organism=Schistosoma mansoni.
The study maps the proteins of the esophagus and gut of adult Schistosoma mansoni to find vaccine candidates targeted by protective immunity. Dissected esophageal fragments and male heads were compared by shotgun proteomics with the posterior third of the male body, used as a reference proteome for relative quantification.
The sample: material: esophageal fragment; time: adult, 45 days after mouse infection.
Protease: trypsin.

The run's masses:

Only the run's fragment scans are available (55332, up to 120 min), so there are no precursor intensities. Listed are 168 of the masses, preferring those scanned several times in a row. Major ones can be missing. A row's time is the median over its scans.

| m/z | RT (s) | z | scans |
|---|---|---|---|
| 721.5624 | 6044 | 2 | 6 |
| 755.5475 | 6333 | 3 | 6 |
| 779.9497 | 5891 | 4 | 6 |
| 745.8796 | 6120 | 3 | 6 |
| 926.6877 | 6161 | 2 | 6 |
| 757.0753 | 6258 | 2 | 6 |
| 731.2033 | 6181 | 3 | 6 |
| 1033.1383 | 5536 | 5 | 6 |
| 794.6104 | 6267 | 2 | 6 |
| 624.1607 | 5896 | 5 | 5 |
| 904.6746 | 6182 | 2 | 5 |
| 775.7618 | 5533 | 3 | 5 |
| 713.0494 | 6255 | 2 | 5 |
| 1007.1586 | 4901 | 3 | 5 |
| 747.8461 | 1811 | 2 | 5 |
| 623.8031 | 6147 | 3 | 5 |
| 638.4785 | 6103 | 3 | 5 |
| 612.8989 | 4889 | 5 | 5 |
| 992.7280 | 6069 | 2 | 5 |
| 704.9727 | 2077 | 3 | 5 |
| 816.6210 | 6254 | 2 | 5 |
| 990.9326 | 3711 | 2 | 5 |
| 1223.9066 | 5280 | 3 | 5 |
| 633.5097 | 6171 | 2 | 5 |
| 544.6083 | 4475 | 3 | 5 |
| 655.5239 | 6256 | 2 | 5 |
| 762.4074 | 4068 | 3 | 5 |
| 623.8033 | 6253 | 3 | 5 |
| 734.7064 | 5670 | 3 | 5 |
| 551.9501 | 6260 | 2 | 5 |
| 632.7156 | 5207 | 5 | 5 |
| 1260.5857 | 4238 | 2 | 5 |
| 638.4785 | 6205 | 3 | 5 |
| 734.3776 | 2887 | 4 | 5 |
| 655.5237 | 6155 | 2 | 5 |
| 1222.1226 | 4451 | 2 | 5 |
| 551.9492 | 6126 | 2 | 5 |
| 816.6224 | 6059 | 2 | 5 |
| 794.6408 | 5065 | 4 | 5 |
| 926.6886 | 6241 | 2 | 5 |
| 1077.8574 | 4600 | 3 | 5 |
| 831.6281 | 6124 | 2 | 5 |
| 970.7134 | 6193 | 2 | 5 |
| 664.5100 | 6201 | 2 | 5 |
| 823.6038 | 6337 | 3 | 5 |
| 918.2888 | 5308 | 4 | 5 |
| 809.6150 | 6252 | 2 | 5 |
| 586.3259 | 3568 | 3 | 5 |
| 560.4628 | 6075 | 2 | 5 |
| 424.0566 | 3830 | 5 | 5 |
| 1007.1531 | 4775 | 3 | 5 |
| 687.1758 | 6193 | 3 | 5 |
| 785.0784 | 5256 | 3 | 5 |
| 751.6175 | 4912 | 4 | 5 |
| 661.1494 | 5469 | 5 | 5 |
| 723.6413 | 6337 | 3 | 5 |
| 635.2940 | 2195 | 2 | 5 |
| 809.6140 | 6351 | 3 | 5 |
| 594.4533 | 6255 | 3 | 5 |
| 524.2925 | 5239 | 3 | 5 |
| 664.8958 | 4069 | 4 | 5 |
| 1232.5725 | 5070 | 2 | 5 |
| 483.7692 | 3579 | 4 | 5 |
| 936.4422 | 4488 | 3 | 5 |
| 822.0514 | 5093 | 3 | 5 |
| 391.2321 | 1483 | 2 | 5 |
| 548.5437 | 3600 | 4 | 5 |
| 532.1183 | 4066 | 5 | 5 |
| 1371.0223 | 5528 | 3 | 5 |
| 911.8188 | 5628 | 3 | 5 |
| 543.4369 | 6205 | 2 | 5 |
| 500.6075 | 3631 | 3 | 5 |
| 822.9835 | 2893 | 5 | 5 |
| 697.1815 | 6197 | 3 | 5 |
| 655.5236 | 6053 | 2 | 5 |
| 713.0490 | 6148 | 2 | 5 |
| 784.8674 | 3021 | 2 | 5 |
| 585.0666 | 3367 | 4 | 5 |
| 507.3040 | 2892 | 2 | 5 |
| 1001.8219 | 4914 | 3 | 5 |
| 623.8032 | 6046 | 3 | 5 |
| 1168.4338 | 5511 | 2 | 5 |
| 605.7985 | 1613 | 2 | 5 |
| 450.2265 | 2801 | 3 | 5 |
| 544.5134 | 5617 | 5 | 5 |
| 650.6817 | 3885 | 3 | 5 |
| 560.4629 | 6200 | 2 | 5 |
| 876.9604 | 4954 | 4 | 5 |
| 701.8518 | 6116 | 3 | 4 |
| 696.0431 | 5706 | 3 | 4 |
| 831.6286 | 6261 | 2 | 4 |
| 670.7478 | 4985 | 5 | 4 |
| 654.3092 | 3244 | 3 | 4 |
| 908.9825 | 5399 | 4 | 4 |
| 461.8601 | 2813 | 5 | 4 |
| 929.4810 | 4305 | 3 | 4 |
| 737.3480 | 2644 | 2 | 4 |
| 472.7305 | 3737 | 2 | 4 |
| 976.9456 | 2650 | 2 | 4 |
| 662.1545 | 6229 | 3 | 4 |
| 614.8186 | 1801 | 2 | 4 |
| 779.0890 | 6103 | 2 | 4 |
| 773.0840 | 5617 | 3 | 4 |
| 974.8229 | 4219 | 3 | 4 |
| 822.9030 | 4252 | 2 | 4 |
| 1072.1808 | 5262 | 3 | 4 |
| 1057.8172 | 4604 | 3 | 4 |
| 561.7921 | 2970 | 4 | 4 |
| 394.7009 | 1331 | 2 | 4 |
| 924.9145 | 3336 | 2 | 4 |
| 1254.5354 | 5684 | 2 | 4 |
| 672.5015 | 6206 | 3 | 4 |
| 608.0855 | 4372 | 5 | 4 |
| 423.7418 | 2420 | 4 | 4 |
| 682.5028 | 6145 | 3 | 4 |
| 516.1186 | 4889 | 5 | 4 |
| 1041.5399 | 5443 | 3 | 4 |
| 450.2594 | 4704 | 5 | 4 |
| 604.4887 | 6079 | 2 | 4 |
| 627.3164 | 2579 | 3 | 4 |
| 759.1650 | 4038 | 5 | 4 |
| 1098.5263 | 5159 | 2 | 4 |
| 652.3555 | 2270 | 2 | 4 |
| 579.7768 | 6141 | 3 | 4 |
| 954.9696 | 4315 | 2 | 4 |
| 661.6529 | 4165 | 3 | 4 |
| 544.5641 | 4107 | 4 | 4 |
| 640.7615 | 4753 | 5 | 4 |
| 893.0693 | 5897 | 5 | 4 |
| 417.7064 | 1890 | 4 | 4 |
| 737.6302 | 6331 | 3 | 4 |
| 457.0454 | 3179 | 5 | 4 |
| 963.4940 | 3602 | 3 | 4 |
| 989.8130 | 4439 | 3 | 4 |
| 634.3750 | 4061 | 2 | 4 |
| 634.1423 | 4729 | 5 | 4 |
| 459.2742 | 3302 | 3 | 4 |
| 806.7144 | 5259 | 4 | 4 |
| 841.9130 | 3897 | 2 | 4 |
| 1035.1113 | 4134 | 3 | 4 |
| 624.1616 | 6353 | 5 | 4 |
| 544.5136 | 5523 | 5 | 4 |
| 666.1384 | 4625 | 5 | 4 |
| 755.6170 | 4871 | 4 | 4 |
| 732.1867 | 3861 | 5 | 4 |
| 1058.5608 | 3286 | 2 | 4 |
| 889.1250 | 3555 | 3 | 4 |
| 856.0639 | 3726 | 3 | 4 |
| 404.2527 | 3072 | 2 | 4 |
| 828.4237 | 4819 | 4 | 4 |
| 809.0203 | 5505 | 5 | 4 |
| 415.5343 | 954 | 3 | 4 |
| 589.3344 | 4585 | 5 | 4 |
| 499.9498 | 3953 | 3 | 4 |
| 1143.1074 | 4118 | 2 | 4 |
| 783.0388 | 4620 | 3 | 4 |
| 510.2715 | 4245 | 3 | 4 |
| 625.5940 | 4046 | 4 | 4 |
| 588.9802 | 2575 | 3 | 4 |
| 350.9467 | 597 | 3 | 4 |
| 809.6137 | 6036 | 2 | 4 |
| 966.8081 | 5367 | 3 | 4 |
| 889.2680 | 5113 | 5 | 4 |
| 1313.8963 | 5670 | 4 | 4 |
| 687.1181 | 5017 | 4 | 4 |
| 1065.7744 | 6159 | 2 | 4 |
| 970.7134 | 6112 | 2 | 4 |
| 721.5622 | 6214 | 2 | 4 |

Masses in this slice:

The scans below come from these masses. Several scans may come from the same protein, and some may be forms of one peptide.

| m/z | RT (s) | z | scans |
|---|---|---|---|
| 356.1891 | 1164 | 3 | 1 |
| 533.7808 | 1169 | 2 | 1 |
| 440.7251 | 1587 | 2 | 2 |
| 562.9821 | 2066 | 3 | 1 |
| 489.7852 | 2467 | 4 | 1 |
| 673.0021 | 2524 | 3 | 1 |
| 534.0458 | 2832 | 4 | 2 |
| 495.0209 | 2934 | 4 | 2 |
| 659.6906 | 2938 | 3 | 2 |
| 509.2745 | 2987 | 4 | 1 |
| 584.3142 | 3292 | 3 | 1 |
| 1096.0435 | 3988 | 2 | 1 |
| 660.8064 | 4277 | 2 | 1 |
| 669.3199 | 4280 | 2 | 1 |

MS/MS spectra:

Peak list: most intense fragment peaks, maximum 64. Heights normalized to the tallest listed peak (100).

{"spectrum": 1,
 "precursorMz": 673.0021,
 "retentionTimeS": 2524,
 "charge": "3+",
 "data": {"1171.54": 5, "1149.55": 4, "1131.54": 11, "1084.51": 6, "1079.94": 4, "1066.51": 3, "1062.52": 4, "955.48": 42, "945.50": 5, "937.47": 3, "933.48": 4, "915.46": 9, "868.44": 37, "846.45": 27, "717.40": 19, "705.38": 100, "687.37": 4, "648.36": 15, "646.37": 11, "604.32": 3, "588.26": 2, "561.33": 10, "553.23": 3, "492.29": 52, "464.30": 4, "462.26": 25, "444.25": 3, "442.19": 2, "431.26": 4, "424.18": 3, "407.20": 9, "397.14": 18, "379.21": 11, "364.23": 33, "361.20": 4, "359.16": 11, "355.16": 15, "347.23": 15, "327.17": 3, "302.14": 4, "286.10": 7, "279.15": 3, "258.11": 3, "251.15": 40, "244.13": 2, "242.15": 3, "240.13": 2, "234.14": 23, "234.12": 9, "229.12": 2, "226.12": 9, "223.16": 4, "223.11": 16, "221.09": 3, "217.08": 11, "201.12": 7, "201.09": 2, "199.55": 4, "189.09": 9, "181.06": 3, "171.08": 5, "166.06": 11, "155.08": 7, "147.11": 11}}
Peak identities:
705.38 → y7
492.29 → b4
955.48 → y9
251.15 → b2
868.44 → y8
364.23 → b3
846.45 → b8
462.26 → y4
234.14 → y2
717.40 → b7
355.16 → int. PGAE
648.36 → y6
347.23 → y3
379.21 → int. HLQ
217.08 → int. ES
147.11 → y1
359.16 → int. GSVD
646.37 → b6
1131.54 → b11-H2O
561.33 → y5
189.09 → int. ES-CO
915.46 → b9-H2O
226.12 → int. QP
201.12 → int. LS
155.08 → int. PG
1084.51 → y10
1171.54 → y11
302.14 → int. SVD
1149.55 → b11
1062.52 → b10
223.16 → a2
933.48 → b9
687.37 → y7-H2O
464.30 → a4
937.47 → y9-H2O
444.25 → y4-H2O
1066.51 → y10-H2O
242.15 → int. LQ
221.09 → int. YG
258.11 → int. GAE
244.13 → int. GSV
442.19 → int. PGAES
201.09 → int. AE
229.12 → int. DL
Matches:
- IHLQPGAESESYGSVDLSK (confidence 99%)
Source protein: Afg3-like protein 2 (M41 family) (A0A3Q0KS05)

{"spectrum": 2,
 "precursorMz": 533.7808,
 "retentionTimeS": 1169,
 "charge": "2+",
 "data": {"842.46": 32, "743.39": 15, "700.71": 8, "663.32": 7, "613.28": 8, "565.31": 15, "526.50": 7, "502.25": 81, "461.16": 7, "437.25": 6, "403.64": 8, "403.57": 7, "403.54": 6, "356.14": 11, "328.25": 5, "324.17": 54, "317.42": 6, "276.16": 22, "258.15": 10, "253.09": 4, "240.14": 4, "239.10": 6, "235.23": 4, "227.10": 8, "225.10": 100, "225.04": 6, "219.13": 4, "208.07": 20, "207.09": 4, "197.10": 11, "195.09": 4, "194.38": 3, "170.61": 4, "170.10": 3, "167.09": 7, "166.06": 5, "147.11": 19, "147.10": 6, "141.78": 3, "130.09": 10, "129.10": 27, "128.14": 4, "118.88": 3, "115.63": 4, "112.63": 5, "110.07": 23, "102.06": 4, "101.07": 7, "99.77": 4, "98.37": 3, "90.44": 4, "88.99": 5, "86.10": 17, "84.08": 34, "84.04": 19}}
Peak identities:
225.10 → b2
502.25 → y4
324.17 → b3
84.08 → Imm-K-NH3
842.46 → y7
129.10 → y1-H2O
110.07 → Imm-H
276.16 → y2
147.11 → y1
84.04 → Imm-E-H2O
86.10 → Imm-L/I
565.31 → b5
743.39 → y6
197.10 → a2
356.14 → int. PEE
258.15 → y2-H2O
130.09 → y1-NH3
613.28 → y5-NH3
227.10 → int. PE
101.07 → Imm-Q
437.25 → b4
207.09 → b2-H2O
102.06 → Imm-E
219.13 → b4++
Matches:
- SHVLQPEEK (confidence 99%)
Source protein: Afg3-like protein 2 (M41 family) (A0A3Q0KS05)

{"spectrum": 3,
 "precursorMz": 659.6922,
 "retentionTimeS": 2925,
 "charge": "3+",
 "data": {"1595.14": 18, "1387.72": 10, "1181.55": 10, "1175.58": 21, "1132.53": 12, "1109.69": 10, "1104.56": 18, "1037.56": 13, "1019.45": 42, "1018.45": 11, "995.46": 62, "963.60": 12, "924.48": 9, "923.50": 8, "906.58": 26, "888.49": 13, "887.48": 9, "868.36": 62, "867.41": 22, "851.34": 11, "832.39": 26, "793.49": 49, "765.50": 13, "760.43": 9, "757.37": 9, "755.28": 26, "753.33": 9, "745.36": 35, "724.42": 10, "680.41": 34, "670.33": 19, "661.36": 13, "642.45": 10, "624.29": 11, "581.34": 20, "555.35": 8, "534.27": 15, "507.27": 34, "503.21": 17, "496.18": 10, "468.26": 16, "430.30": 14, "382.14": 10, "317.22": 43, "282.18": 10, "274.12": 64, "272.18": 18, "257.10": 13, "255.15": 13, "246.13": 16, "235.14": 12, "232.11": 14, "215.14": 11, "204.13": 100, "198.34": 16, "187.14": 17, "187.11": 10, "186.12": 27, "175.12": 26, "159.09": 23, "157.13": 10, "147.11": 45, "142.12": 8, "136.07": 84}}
Peak identities:
204.13 → y2
274.12 → b2
868.36 → b7
147.11 → y1
317.22 → y3
186.12 → y2-H2O
468.26 → int. DVRP
246.13 → a2
430.30 → y4
851.34 → b7-NH3
624.29 → b5
187.11 → y2-NH3
1109.69 → y10
642.45 → y6
382.14 → int. HED
496.18 → int. NHED
753.33 → b6
555.35 → y10++
Matches:
- LC(cam)VNHEDVRPDIVLLGK (confidence 99%)
Source protein: Ornithine aminotransferase (A7UAX6)
Looks chimeric with: HNVGVYQSVYSPNPFDR [z=3] - y1 175.12, b5 507.27, y4 534.27, b6 670.33, y6 745.36, y7 832.39, y8 995.46

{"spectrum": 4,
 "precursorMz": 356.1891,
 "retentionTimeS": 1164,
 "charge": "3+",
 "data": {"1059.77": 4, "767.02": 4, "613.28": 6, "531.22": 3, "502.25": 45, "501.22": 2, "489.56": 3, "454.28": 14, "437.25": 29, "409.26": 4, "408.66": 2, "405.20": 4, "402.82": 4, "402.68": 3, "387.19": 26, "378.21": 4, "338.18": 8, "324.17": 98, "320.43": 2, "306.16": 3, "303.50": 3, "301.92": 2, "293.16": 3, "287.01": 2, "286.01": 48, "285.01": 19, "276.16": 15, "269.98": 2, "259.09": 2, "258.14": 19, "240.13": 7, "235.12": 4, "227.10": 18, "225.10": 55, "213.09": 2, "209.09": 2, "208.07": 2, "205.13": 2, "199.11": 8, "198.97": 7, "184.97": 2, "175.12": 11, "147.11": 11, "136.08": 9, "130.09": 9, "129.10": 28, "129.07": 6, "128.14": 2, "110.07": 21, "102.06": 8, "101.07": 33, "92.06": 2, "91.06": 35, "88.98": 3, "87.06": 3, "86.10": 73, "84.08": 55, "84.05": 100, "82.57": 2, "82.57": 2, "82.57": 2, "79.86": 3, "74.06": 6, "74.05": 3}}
The same neutral mass as scan 2, in a different charge state and at about the same time. Shared peaks include scan 2's b2, b3, b4, y1, y2 and y4.
Peak identities:
84.05 → Imm-E-H2O
324.17 → b3
86.10 → Imm-L/I
84.08 → Imm-K-NH3
225.10 → b2
502.25 → y4
101.07 → Imm-Q
437.25 → b4
129.10 → y1-H2O
387.19 → y3-H2O
110.07 → Imm-H
258.14 → y2-H2O
227.10 → int. PE
276.16 → y2
147.11 → y1
130.09 → y1-NH3
102.06 → Imm-E
199.11 → int. PE-CO
74.06 → y1++
613.28 → y5-NH3
405.20 → y3
409.26 → a4
306.16 → b3-H2O
209.09 → int. PE-H2O
259.09 → int. EE
Matches:
- SHVLQPEEK (confidence 99%)
Source protein: Afg3-like protein 2 (M41 family) (A0A3Q0KS05)

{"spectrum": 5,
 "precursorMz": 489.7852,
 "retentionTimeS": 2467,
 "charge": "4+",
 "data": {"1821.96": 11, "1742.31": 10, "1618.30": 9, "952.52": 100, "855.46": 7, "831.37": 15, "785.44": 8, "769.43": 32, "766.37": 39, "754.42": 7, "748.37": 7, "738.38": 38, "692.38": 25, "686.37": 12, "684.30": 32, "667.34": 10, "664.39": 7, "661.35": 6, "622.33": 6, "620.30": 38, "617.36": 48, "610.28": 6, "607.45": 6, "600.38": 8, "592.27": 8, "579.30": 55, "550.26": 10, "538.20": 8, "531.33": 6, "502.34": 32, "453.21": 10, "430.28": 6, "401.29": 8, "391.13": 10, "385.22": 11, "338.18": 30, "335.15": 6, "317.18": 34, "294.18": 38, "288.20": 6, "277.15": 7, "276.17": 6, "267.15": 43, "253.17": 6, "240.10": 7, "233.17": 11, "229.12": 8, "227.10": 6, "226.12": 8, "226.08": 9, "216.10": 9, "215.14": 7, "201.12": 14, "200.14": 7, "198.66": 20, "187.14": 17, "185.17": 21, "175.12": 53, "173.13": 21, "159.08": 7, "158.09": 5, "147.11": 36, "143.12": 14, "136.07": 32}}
Peak identities:
952.52 → y8
579.30 → b5
175.12 → y1
617.36 → y5
502.34 → y4
338.18 → b6-NH3++
692.38 → b6
385.22 → b3
401.29 → y3
664.39 → a6
855.46 → y7
754.42 → y6
288.20 → y2
253.17 → b2-NH3
158.09 → y1-NH3
Matches:
- LRDHGLLAKPTHDTIIR (confidence 99%)
Source protein: Ornithine aminotransferase (A7UAX6)

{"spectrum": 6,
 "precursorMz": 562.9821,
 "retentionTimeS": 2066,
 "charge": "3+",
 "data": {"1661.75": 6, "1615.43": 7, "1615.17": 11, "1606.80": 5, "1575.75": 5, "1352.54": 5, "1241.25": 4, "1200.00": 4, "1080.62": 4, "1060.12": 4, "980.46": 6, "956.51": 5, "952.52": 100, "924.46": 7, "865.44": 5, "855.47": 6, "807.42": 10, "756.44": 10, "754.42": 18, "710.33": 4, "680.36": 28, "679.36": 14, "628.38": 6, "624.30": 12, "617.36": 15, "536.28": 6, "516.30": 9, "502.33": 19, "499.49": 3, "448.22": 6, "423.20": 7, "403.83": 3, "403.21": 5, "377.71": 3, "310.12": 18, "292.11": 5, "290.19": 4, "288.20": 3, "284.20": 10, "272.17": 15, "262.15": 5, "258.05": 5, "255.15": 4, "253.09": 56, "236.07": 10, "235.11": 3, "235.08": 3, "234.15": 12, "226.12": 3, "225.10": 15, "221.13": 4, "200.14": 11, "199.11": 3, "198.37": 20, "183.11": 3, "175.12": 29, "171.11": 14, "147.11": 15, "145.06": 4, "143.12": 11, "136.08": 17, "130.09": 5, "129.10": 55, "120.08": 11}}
Against scan 5, this peptide measures about 269.19 Da lighter. Shared peaks include that scan's y1, y2, y4, y5, y6, y7 and y8. Moved by the same mass: scan 5's b5 to 310.12 (b3 here), b6 to 423.20 (b4 here).
Peak identities:
952.52 → y8
253.09 → b2
175.12 → y1
502.33 → y4
310.12 → b3
754.42 → y6
617.36 → y5
225.10 → a2
171.11 → int. GL
200.14 → int. AK
143.12 → int. GL-CO
284.20 → int. GLL
423.20 → b4
536.28 → b5
855.47 → y7
292.11 → b3-H2O
1080.62 → y9
288.20 → y2
199.11 → int. PT
377.71 → y6++
235.08 → b2-H2O
Matches:
- DHGLLAKPTHDTIIR (confidence 99%)
Source protein: Ornithine aminotransferase (A7UAX6)

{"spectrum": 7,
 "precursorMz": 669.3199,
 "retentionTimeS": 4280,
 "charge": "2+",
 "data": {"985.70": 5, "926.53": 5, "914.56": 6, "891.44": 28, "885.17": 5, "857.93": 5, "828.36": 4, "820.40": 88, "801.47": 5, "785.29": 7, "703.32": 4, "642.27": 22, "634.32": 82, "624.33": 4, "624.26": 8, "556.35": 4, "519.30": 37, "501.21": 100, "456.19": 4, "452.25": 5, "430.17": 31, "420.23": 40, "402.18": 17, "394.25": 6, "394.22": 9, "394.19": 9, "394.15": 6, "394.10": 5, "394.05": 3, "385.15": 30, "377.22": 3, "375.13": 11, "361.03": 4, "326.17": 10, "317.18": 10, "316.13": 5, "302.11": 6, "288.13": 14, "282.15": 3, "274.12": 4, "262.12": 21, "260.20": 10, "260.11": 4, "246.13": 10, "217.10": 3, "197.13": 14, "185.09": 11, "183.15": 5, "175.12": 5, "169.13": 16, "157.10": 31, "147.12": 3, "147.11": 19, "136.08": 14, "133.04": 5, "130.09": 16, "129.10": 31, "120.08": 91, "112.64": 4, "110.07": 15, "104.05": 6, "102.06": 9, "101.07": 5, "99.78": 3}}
Peak identities:
501.21 → b5-NH3
120.08 → Imm-F
820.40 → y6
634.32 → y5
420.23 → y3
519.30 → y4
129.10 → y1-H2O
430.17 → b4-NH3
891.44 → y7
262.12 → int. FN
147.11 → y1
130.09 → y1-NH3
375.13 → int. DVC(cam)
260.20 → y2
246.13 → int. C(cam)L-CO
302.11 → int. WD
101.07 → a1
133.04 → Imm-C(cam)
316.13 → b3-NH3
274.12 → int. C(cam)L
260.11 → int. VC(cam)
Matches:
- QGFNAWDVC(cam)LK (confidence 99%)
Source protein: Ornithine aminotransferase (A7UAX6)

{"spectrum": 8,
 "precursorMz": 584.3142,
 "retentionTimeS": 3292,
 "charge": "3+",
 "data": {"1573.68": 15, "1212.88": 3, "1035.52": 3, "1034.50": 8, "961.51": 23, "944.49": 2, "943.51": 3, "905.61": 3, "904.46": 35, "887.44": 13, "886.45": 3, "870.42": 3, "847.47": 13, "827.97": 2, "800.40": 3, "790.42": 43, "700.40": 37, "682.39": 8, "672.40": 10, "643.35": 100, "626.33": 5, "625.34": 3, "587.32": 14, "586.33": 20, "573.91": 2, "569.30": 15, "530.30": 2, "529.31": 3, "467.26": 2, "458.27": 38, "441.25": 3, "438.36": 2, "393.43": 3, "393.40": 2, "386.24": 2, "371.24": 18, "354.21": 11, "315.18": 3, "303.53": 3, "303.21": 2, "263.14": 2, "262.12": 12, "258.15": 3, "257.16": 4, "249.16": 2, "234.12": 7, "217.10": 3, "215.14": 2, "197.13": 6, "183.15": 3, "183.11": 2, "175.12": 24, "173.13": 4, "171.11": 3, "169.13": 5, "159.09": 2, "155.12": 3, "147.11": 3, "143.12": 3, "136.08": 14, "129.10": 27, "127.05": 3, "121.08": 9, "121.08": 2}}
Peak identities:
643.35 → y6
790.42 → y7
458.27 → y4
700.40 → b8
904.46 → y8
175.12 → y1
961.51 → b10
586.33 → y5
371.24 → y3
569.30 → b7-H2O
587.32 → b7
887.44 → y8-NH3
847.47 → b9
262.12 → int. FN
354.21 → y3-NH3
672.40 → a8
1034.50 → y9-NH3
682.39 → b8-H2O
234.12 → int. FN-CO
197.13 → int. PV
169.13 → int. PV-CO
626.33 → y6-NH3
257.16 → y2-NH3
143.12 → int. GL-CO
441.25 → y4-NH3
886.45 → y8-H2O
258.15 → int. SGL
625.34 → y6-H2O
171.11 → int. GL
944.49 → b10-NH3
530.30 → b6
386.24 → b4
Matches:
- KSGLGSGLFNFGQSPVR (confidence 99%)
Source protein: Afg3-like protein 2 (M41 family) (A0A3Q0KS05)

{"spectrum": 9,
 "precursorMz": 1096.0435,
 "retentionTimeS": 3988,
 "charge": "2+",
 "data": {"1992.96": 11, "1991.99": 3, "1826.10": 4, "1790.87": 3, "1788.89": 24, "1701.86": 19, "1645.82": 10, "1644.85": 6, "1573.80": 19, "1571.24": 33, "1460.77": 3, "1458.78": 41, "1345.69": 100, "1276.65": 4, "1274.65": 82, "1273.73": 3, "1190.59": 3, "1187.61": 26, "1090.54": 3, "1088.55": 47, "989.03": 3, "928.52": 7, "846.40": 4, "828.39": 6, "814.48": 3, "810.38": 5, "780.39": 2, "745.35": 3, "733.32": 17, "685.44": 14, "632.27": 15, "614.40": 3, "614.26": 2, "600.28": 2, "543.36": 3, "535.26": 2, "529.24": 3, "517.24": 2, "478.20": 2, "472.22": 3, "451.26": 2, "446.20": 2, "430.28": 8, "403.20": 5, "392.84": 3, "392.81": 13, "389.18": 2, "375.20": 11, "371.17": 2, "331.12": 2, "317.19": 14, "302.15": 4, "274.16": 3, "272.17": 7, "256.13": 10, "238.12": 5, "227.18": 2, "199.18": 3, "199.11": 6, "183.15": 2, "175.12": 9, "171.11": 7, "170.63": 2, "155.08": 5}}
Peak identities:
1345.69 → y13
1274.65 → y12
1088.55 → y10
1458.78 → y14
1187.61 → y11
1788.89 → y18
1573.80 → y15
1701.86 → y17
733.32 → b8
685.44 → y7
317.19 → y3
375.20 → a4
256.13 → b3
175.12 → y1
430.28 → y4
171.11 → a2
928.52 → y9
828.39 → b9-H2O
199.11 → b2
1644.85 → y16
155.08 → int. PG
403.20 → b4
238.12 → b3-H2O
846.40 → b9
302.15 → int. PGF
814.48 → y8
614.40 → y6
199.18 → int. LI-CO
472.22 → b5-H2O
543.36 → y5
529.24 → b6-H2O
227.18 → int. LI
600.28 → b7-H2O
517.24 → int. PGFSGA
331.12 → int. SGAD
389.18 → int. PGFS
446.20 → int. PGFSG
Matches:
- TPGFSGADIASVC(cam)NEAALIAAR (confidence 99%)
Source protein: Afg3-like protein 2 (M41 family) (A0A3Q0KS05)

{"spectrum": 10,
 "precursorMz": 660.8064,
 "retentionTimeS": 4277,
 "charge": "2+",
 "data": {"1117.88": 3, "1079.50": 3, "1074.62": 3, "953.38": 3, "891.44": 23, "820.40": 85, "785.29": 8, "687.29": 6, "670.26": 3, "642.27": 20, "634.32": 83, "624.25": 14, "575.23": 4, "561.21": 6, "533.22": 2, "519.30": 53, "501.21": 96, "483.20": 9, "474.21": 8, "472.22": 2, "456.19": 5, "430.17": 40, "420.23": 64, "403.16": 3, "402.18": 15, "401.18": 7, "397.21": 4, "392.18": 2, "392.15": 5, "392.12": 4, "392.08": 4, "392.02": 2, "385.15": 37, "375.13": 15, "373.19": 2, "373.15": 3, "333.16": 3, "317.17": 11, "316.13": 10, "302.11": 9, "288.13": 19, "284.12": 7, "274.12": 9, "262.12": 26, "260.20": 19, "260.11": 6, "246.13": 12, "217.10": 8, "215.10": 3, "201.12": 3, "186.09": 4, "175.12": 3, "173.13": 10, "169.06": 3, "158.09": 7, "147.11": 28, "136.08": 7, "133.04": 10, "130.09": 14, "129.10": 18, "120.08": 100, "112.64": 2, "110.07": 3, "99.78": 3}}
Against scan 7, this peptide measures about 17.03 Da lighter. Shared peaks include scan 7's y1, y2, y3, y4, y5, y6 and y7.
Peak identities:
120.08 → Imm-F
501.21 → b5
820.40 → y6
634.32 → y5
420.23 → y3
519.30 → y4
430.17 → b4
147.11 → y1
262.12 → int. FN
891.44 → y7
260.20 → y2
288.13 → a3
129.10 → y1-H2O
375.13 → int. DVC(cam)
402.18 → a4
130.09 → y1-NH3
246.13 → int. C(cam)L-CO
133.04 → Imm-C(cam)
316.13 → b3
302.11 → int. WD
274.12 → int. C(cam)L
483.20 → b5-H2O
785.29 → b7-NH3
158.09 → int. NA-CO
401.18 → int. WDV
687.29 → b6
260.11 → int. VC(cam)
561.21 → int. WDVC(cam)
186.09 → int. NA
215.10 → int. DV
333.16 → int. FNA
373.15 → int. AWD
169.06 → b2
670.26 → b6-NH3
472.22 → int. AWDV
Matches:
- (pyro)-QGFNAWDVC(cam)LK (confidence 99%)
Source protein: Ornithine aminotransferase (A7UAX6)

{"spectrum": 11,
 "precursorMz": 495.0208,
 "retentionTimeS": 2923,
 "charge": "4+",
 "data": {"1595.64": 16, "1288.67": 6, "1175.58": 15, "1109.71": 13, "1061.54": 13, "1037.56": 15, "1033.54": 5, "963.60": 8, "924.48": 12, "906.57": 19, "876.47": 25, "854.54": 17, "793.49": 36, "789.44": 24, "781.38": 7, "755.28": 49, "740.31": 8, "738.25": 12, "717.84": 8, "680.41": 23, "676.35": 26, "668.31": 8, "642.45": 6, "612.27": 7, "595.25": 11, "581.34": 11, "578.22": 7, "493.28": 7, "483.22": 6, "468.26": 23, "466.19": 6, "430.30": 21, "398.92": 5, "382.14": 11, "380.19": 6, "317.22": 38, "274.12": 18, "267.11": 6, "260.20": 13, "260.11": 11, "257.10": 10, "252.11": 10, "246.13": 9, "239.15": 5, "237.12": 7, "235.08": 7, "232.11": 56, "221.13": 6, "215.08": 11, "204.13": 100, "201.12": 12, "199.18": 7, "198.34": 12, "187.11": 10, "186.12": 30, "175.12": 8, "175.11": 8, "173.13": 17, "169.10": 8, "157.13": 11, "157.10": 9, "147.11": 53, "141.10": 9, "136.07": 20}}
Same neutral mass as scan 3, in a different charge state and at about the same time. The peaks in common include that scan's b2, y1, y2, y3, y4, y6 and y10.
Peak identities:
204.13 → y2
147.11 → y1
317.22 → y3
186.12 → y2-H2O
468.26 → int. DVRP
430.30 → y4
274.12 → b2
854.54 → y8
1109.71 → y10
382.14 → int. HED
187.11 → y2-NH3
246.13 → a2
668.31 → b11++
642.45 → y6
Matches:
- LC(cam)VNHEDVRPDIVLLGK (confidence 99%)
Source protein: Ornithine aminotransferase (A7UAX6)

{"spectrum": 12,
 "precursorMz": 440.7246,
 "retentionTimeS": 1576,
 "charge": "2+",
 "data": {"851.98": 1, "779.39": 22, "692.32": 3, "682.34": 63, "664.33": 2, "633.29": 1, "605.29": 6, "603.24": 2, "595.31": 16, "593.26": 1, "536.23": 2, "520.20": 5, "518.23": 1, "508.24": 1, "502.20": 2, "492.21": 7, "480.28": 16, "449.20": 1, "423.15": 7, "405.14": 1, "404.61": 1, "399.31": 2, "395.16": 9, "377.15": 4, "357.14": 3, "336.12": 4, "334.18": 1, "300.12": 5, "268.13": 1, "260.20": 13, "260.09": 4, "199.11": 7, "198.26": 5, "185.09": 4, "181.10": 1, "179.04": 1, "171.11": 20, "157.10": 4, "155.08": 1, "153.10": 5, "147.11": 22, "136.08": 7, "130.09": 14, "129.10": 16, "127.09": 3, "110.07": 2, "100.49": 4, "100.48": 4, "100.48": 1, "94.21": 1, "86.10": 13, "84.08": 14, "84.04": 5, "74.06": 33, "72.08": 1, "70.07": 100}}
Peak identities:
70.07 → Imm-P
682.34 → y6
74.06 → a1
779.39 → y7
147.11 → y1
171.11 → a2
480.28 → y4
129.10 → y1-H2O
595.31 → y5
84.08 → Imm-K-NH3
130.09 → y1-NH3
260.20 → y2
86.10 → Imm-L/I
199.11 → b2
136.08 → Imm-Y
423.15 → int. SDGY
520.20 → int. PSDGY
300.12 → int. PSD
185.09 → int. PS
336.12 → int. DGY
157.10 → int. PS-CO
260.09 → int. SDG
357.14 → int. PSDG
664.33 → y6-H2O
603.24 → b6-H2O
449.20 → int. DGYL
268.13 → b3-H2O
633.29 → int. PSDGYL
181.10 → b2-H2O
334.18 → int. GYL
Matches:
- TPSDGYLK (confidence 99%)
Source protein: Ornithine aminotransferase (A7UAX6)

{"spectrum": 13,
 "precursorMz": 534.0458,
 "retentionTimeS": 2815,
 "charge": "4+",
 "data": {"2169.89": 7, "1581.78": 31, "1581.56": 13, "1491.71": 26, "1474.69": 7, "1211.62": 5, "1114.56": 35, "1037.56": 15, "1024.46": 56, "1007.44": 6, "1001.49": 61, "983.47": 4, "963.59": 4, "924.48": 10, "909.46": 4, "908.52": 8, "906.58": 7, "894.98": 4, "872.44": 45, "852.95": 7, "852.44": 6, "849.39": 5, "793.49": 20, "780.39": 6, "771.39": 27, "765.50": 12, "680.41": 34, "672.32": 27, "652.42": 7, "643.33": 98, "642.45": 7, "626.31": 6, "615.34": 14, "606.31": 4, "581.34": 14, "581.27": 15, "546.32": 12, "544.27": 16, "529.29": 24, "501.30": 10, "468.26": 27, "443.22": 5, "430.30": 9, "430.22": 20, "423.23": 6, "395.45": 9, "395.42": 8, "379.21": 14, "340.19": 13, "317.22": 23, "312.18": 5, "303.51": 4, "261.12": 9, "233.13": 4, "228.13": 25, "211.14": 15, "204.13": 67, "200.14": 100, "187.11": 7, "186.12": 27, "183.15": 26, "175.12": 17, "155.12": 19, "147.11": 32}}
Against scan 3, the neutral mass is about 156.10 Da heavier. Shared peaks include scan 3's y1, y2, y3, y4 and y6. Shifted by that mass: scan 3's b2 to 430.22 (b3 here), b5 to 780.39 (b6 here), b7 to 1024.46 (b8 here).
Peak identities:
643.33 → b5
204.13 → y2
1024.46 → b8
147.11 → y1
468.26 → int. DVRP
186.12 → y2-H2O
1491.71 → b12
529.29 → b4
317.22 → y3
430.22 → b3
615.34 → a5
501.30 → a4
430.30 → y4
187.11 → y2-NH3
1474.69 → b12-NH3
642.45 → y6
852.44 → b14++
626.31 → b5-NH3
1007.44 → b8-NH3
780.39 → b6
Matches:
- RLC(cam)VNHEDVRPDIVLLGK (confidence 99%)
Source protein: Ornithine aminotransferase (A7UAX6)

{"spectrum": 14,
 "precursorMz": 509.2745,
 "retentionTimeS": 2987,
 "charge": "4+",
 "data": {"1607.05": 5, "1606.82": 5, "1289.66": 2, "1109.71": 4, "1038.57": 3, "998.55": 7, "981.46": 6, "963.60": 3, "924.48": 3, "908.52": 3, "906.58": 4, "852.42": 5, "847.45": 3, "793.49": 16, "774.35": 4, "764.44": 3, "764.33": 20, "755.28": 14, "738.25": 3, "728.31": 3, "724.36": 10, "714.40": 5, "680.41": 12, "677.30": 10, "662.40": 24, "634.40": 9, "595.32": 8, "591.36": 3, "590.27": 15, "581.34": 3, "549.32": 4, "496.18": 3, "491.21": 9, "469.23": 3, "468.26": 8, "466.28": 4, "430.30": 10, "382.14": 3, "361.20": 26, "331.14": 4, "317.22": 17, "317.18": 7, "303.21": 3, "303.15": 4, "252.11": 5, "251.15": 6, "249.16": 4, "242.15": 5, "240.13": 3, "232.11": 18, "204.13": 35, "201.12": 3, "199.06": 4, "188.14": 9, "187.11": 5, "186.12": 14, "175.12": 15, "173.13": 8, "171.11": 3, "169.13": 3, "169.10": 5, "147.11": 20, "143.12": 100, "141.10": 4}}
Peak identities:
143.12 → a1
204.13 → y2
147.11 → y1
317.22 → y3
186.12 → y2-H2O
430.30 → y4
468.26 → int. DVRP
187.11 → y2-NH3
1109.71 → y10
303.15 → a2
331.14 → b2
496.18 → int. NHED
382.14 → int. HED
171.11 → b1
Matches:
- (cam)-LC(cam)VNHEDVRPDIVLLGK (confidence 40%)
- none of these (confidence 60%)
Source protein: Ornithine aminotransferase (A7UAX6), if the peptide is right

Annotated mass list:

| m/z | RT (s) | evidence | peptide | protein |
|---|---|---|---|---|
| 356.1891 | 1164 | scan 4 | SHVLQPEEK | Afg3-like protein 2 (M41 family) (A0A3Q0KS05) |
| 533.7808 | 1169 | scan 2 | SHVLQPEEK | Afg3-like protein 2 (M41 family) (A0A3Q0KS05) |
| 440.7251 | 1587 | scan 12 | TPSDGYLK | Ornithine aminotransferase (A7UAX6) |
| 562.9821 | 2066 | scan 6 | DHGLLAKPTHDTIIR | Ornithine aminotransferase (A7UAX6) |
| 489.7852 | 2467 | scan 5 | LRDHGLLAKPTHDTIIR | Ornithine aminotransferase (A7UAX6) |
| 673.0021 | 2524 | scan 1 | IHLQPGAESESYGSVDLSK | Afg3-like protein 2 (M41 family) (A0A3Q0KS05) |
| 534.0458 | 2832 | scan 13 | RLC(cam)VNHEDVRPDIVLLGK | Ornithine aminotransferase (A7UAX6) |
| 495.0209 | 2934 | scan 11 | LC(cam)VNHEDVRPDIVLLGK | Ornithine aminotransferase (A7UAX6) |
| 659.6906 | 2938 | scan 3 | LC(cam)VNHEDVRPDIVLLGK | Ornithine aminotransferase (A7UAX6) |
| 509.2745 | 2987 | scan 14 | (cam)-LC(cam)VNHEDVRPDIVLLGK (only a guess) | Ornithine aminotransferase (A7UAX6), if the peptide is right |
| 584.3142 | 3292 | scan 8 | KSGLGSGLFNFGQSPVR | Afg3-like protein 2 (M41 family) (A0A3Q0KS05) |
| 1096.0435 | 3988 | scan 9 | TPGFSGADIASVC(cam)NEAALIAAR | Afg3-like protein 2 (M41 family) (A0A3Q0KS05) |
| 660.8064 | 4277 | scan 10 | (pyro)-QGFNAWDVC(cam)LK | Ornithine aminotransferase (A7UAX6) |
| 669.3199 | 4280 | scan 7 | QGFNAWDVC(cam)LK | Ornithine aminotransferase (A7UAX6) |

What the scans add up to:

- Scans 1, 2, 4, 8 and 9: 4 peptides of Afg3-like protein 2 (M41 family) (A0A3Q0KS05). These scans cover residues 137-155, 227-243, 457-478 and 504-512 of its 733 residues.
- Scans 3, 5, 6, 7, 10, 11, 12 and 13: 6 peptides of Ornithine aminotransferase (A7UAX6). These scans cover residues 239-246, 274-291 and 383-410 of its 439 residues. Scan 14 may belong here too.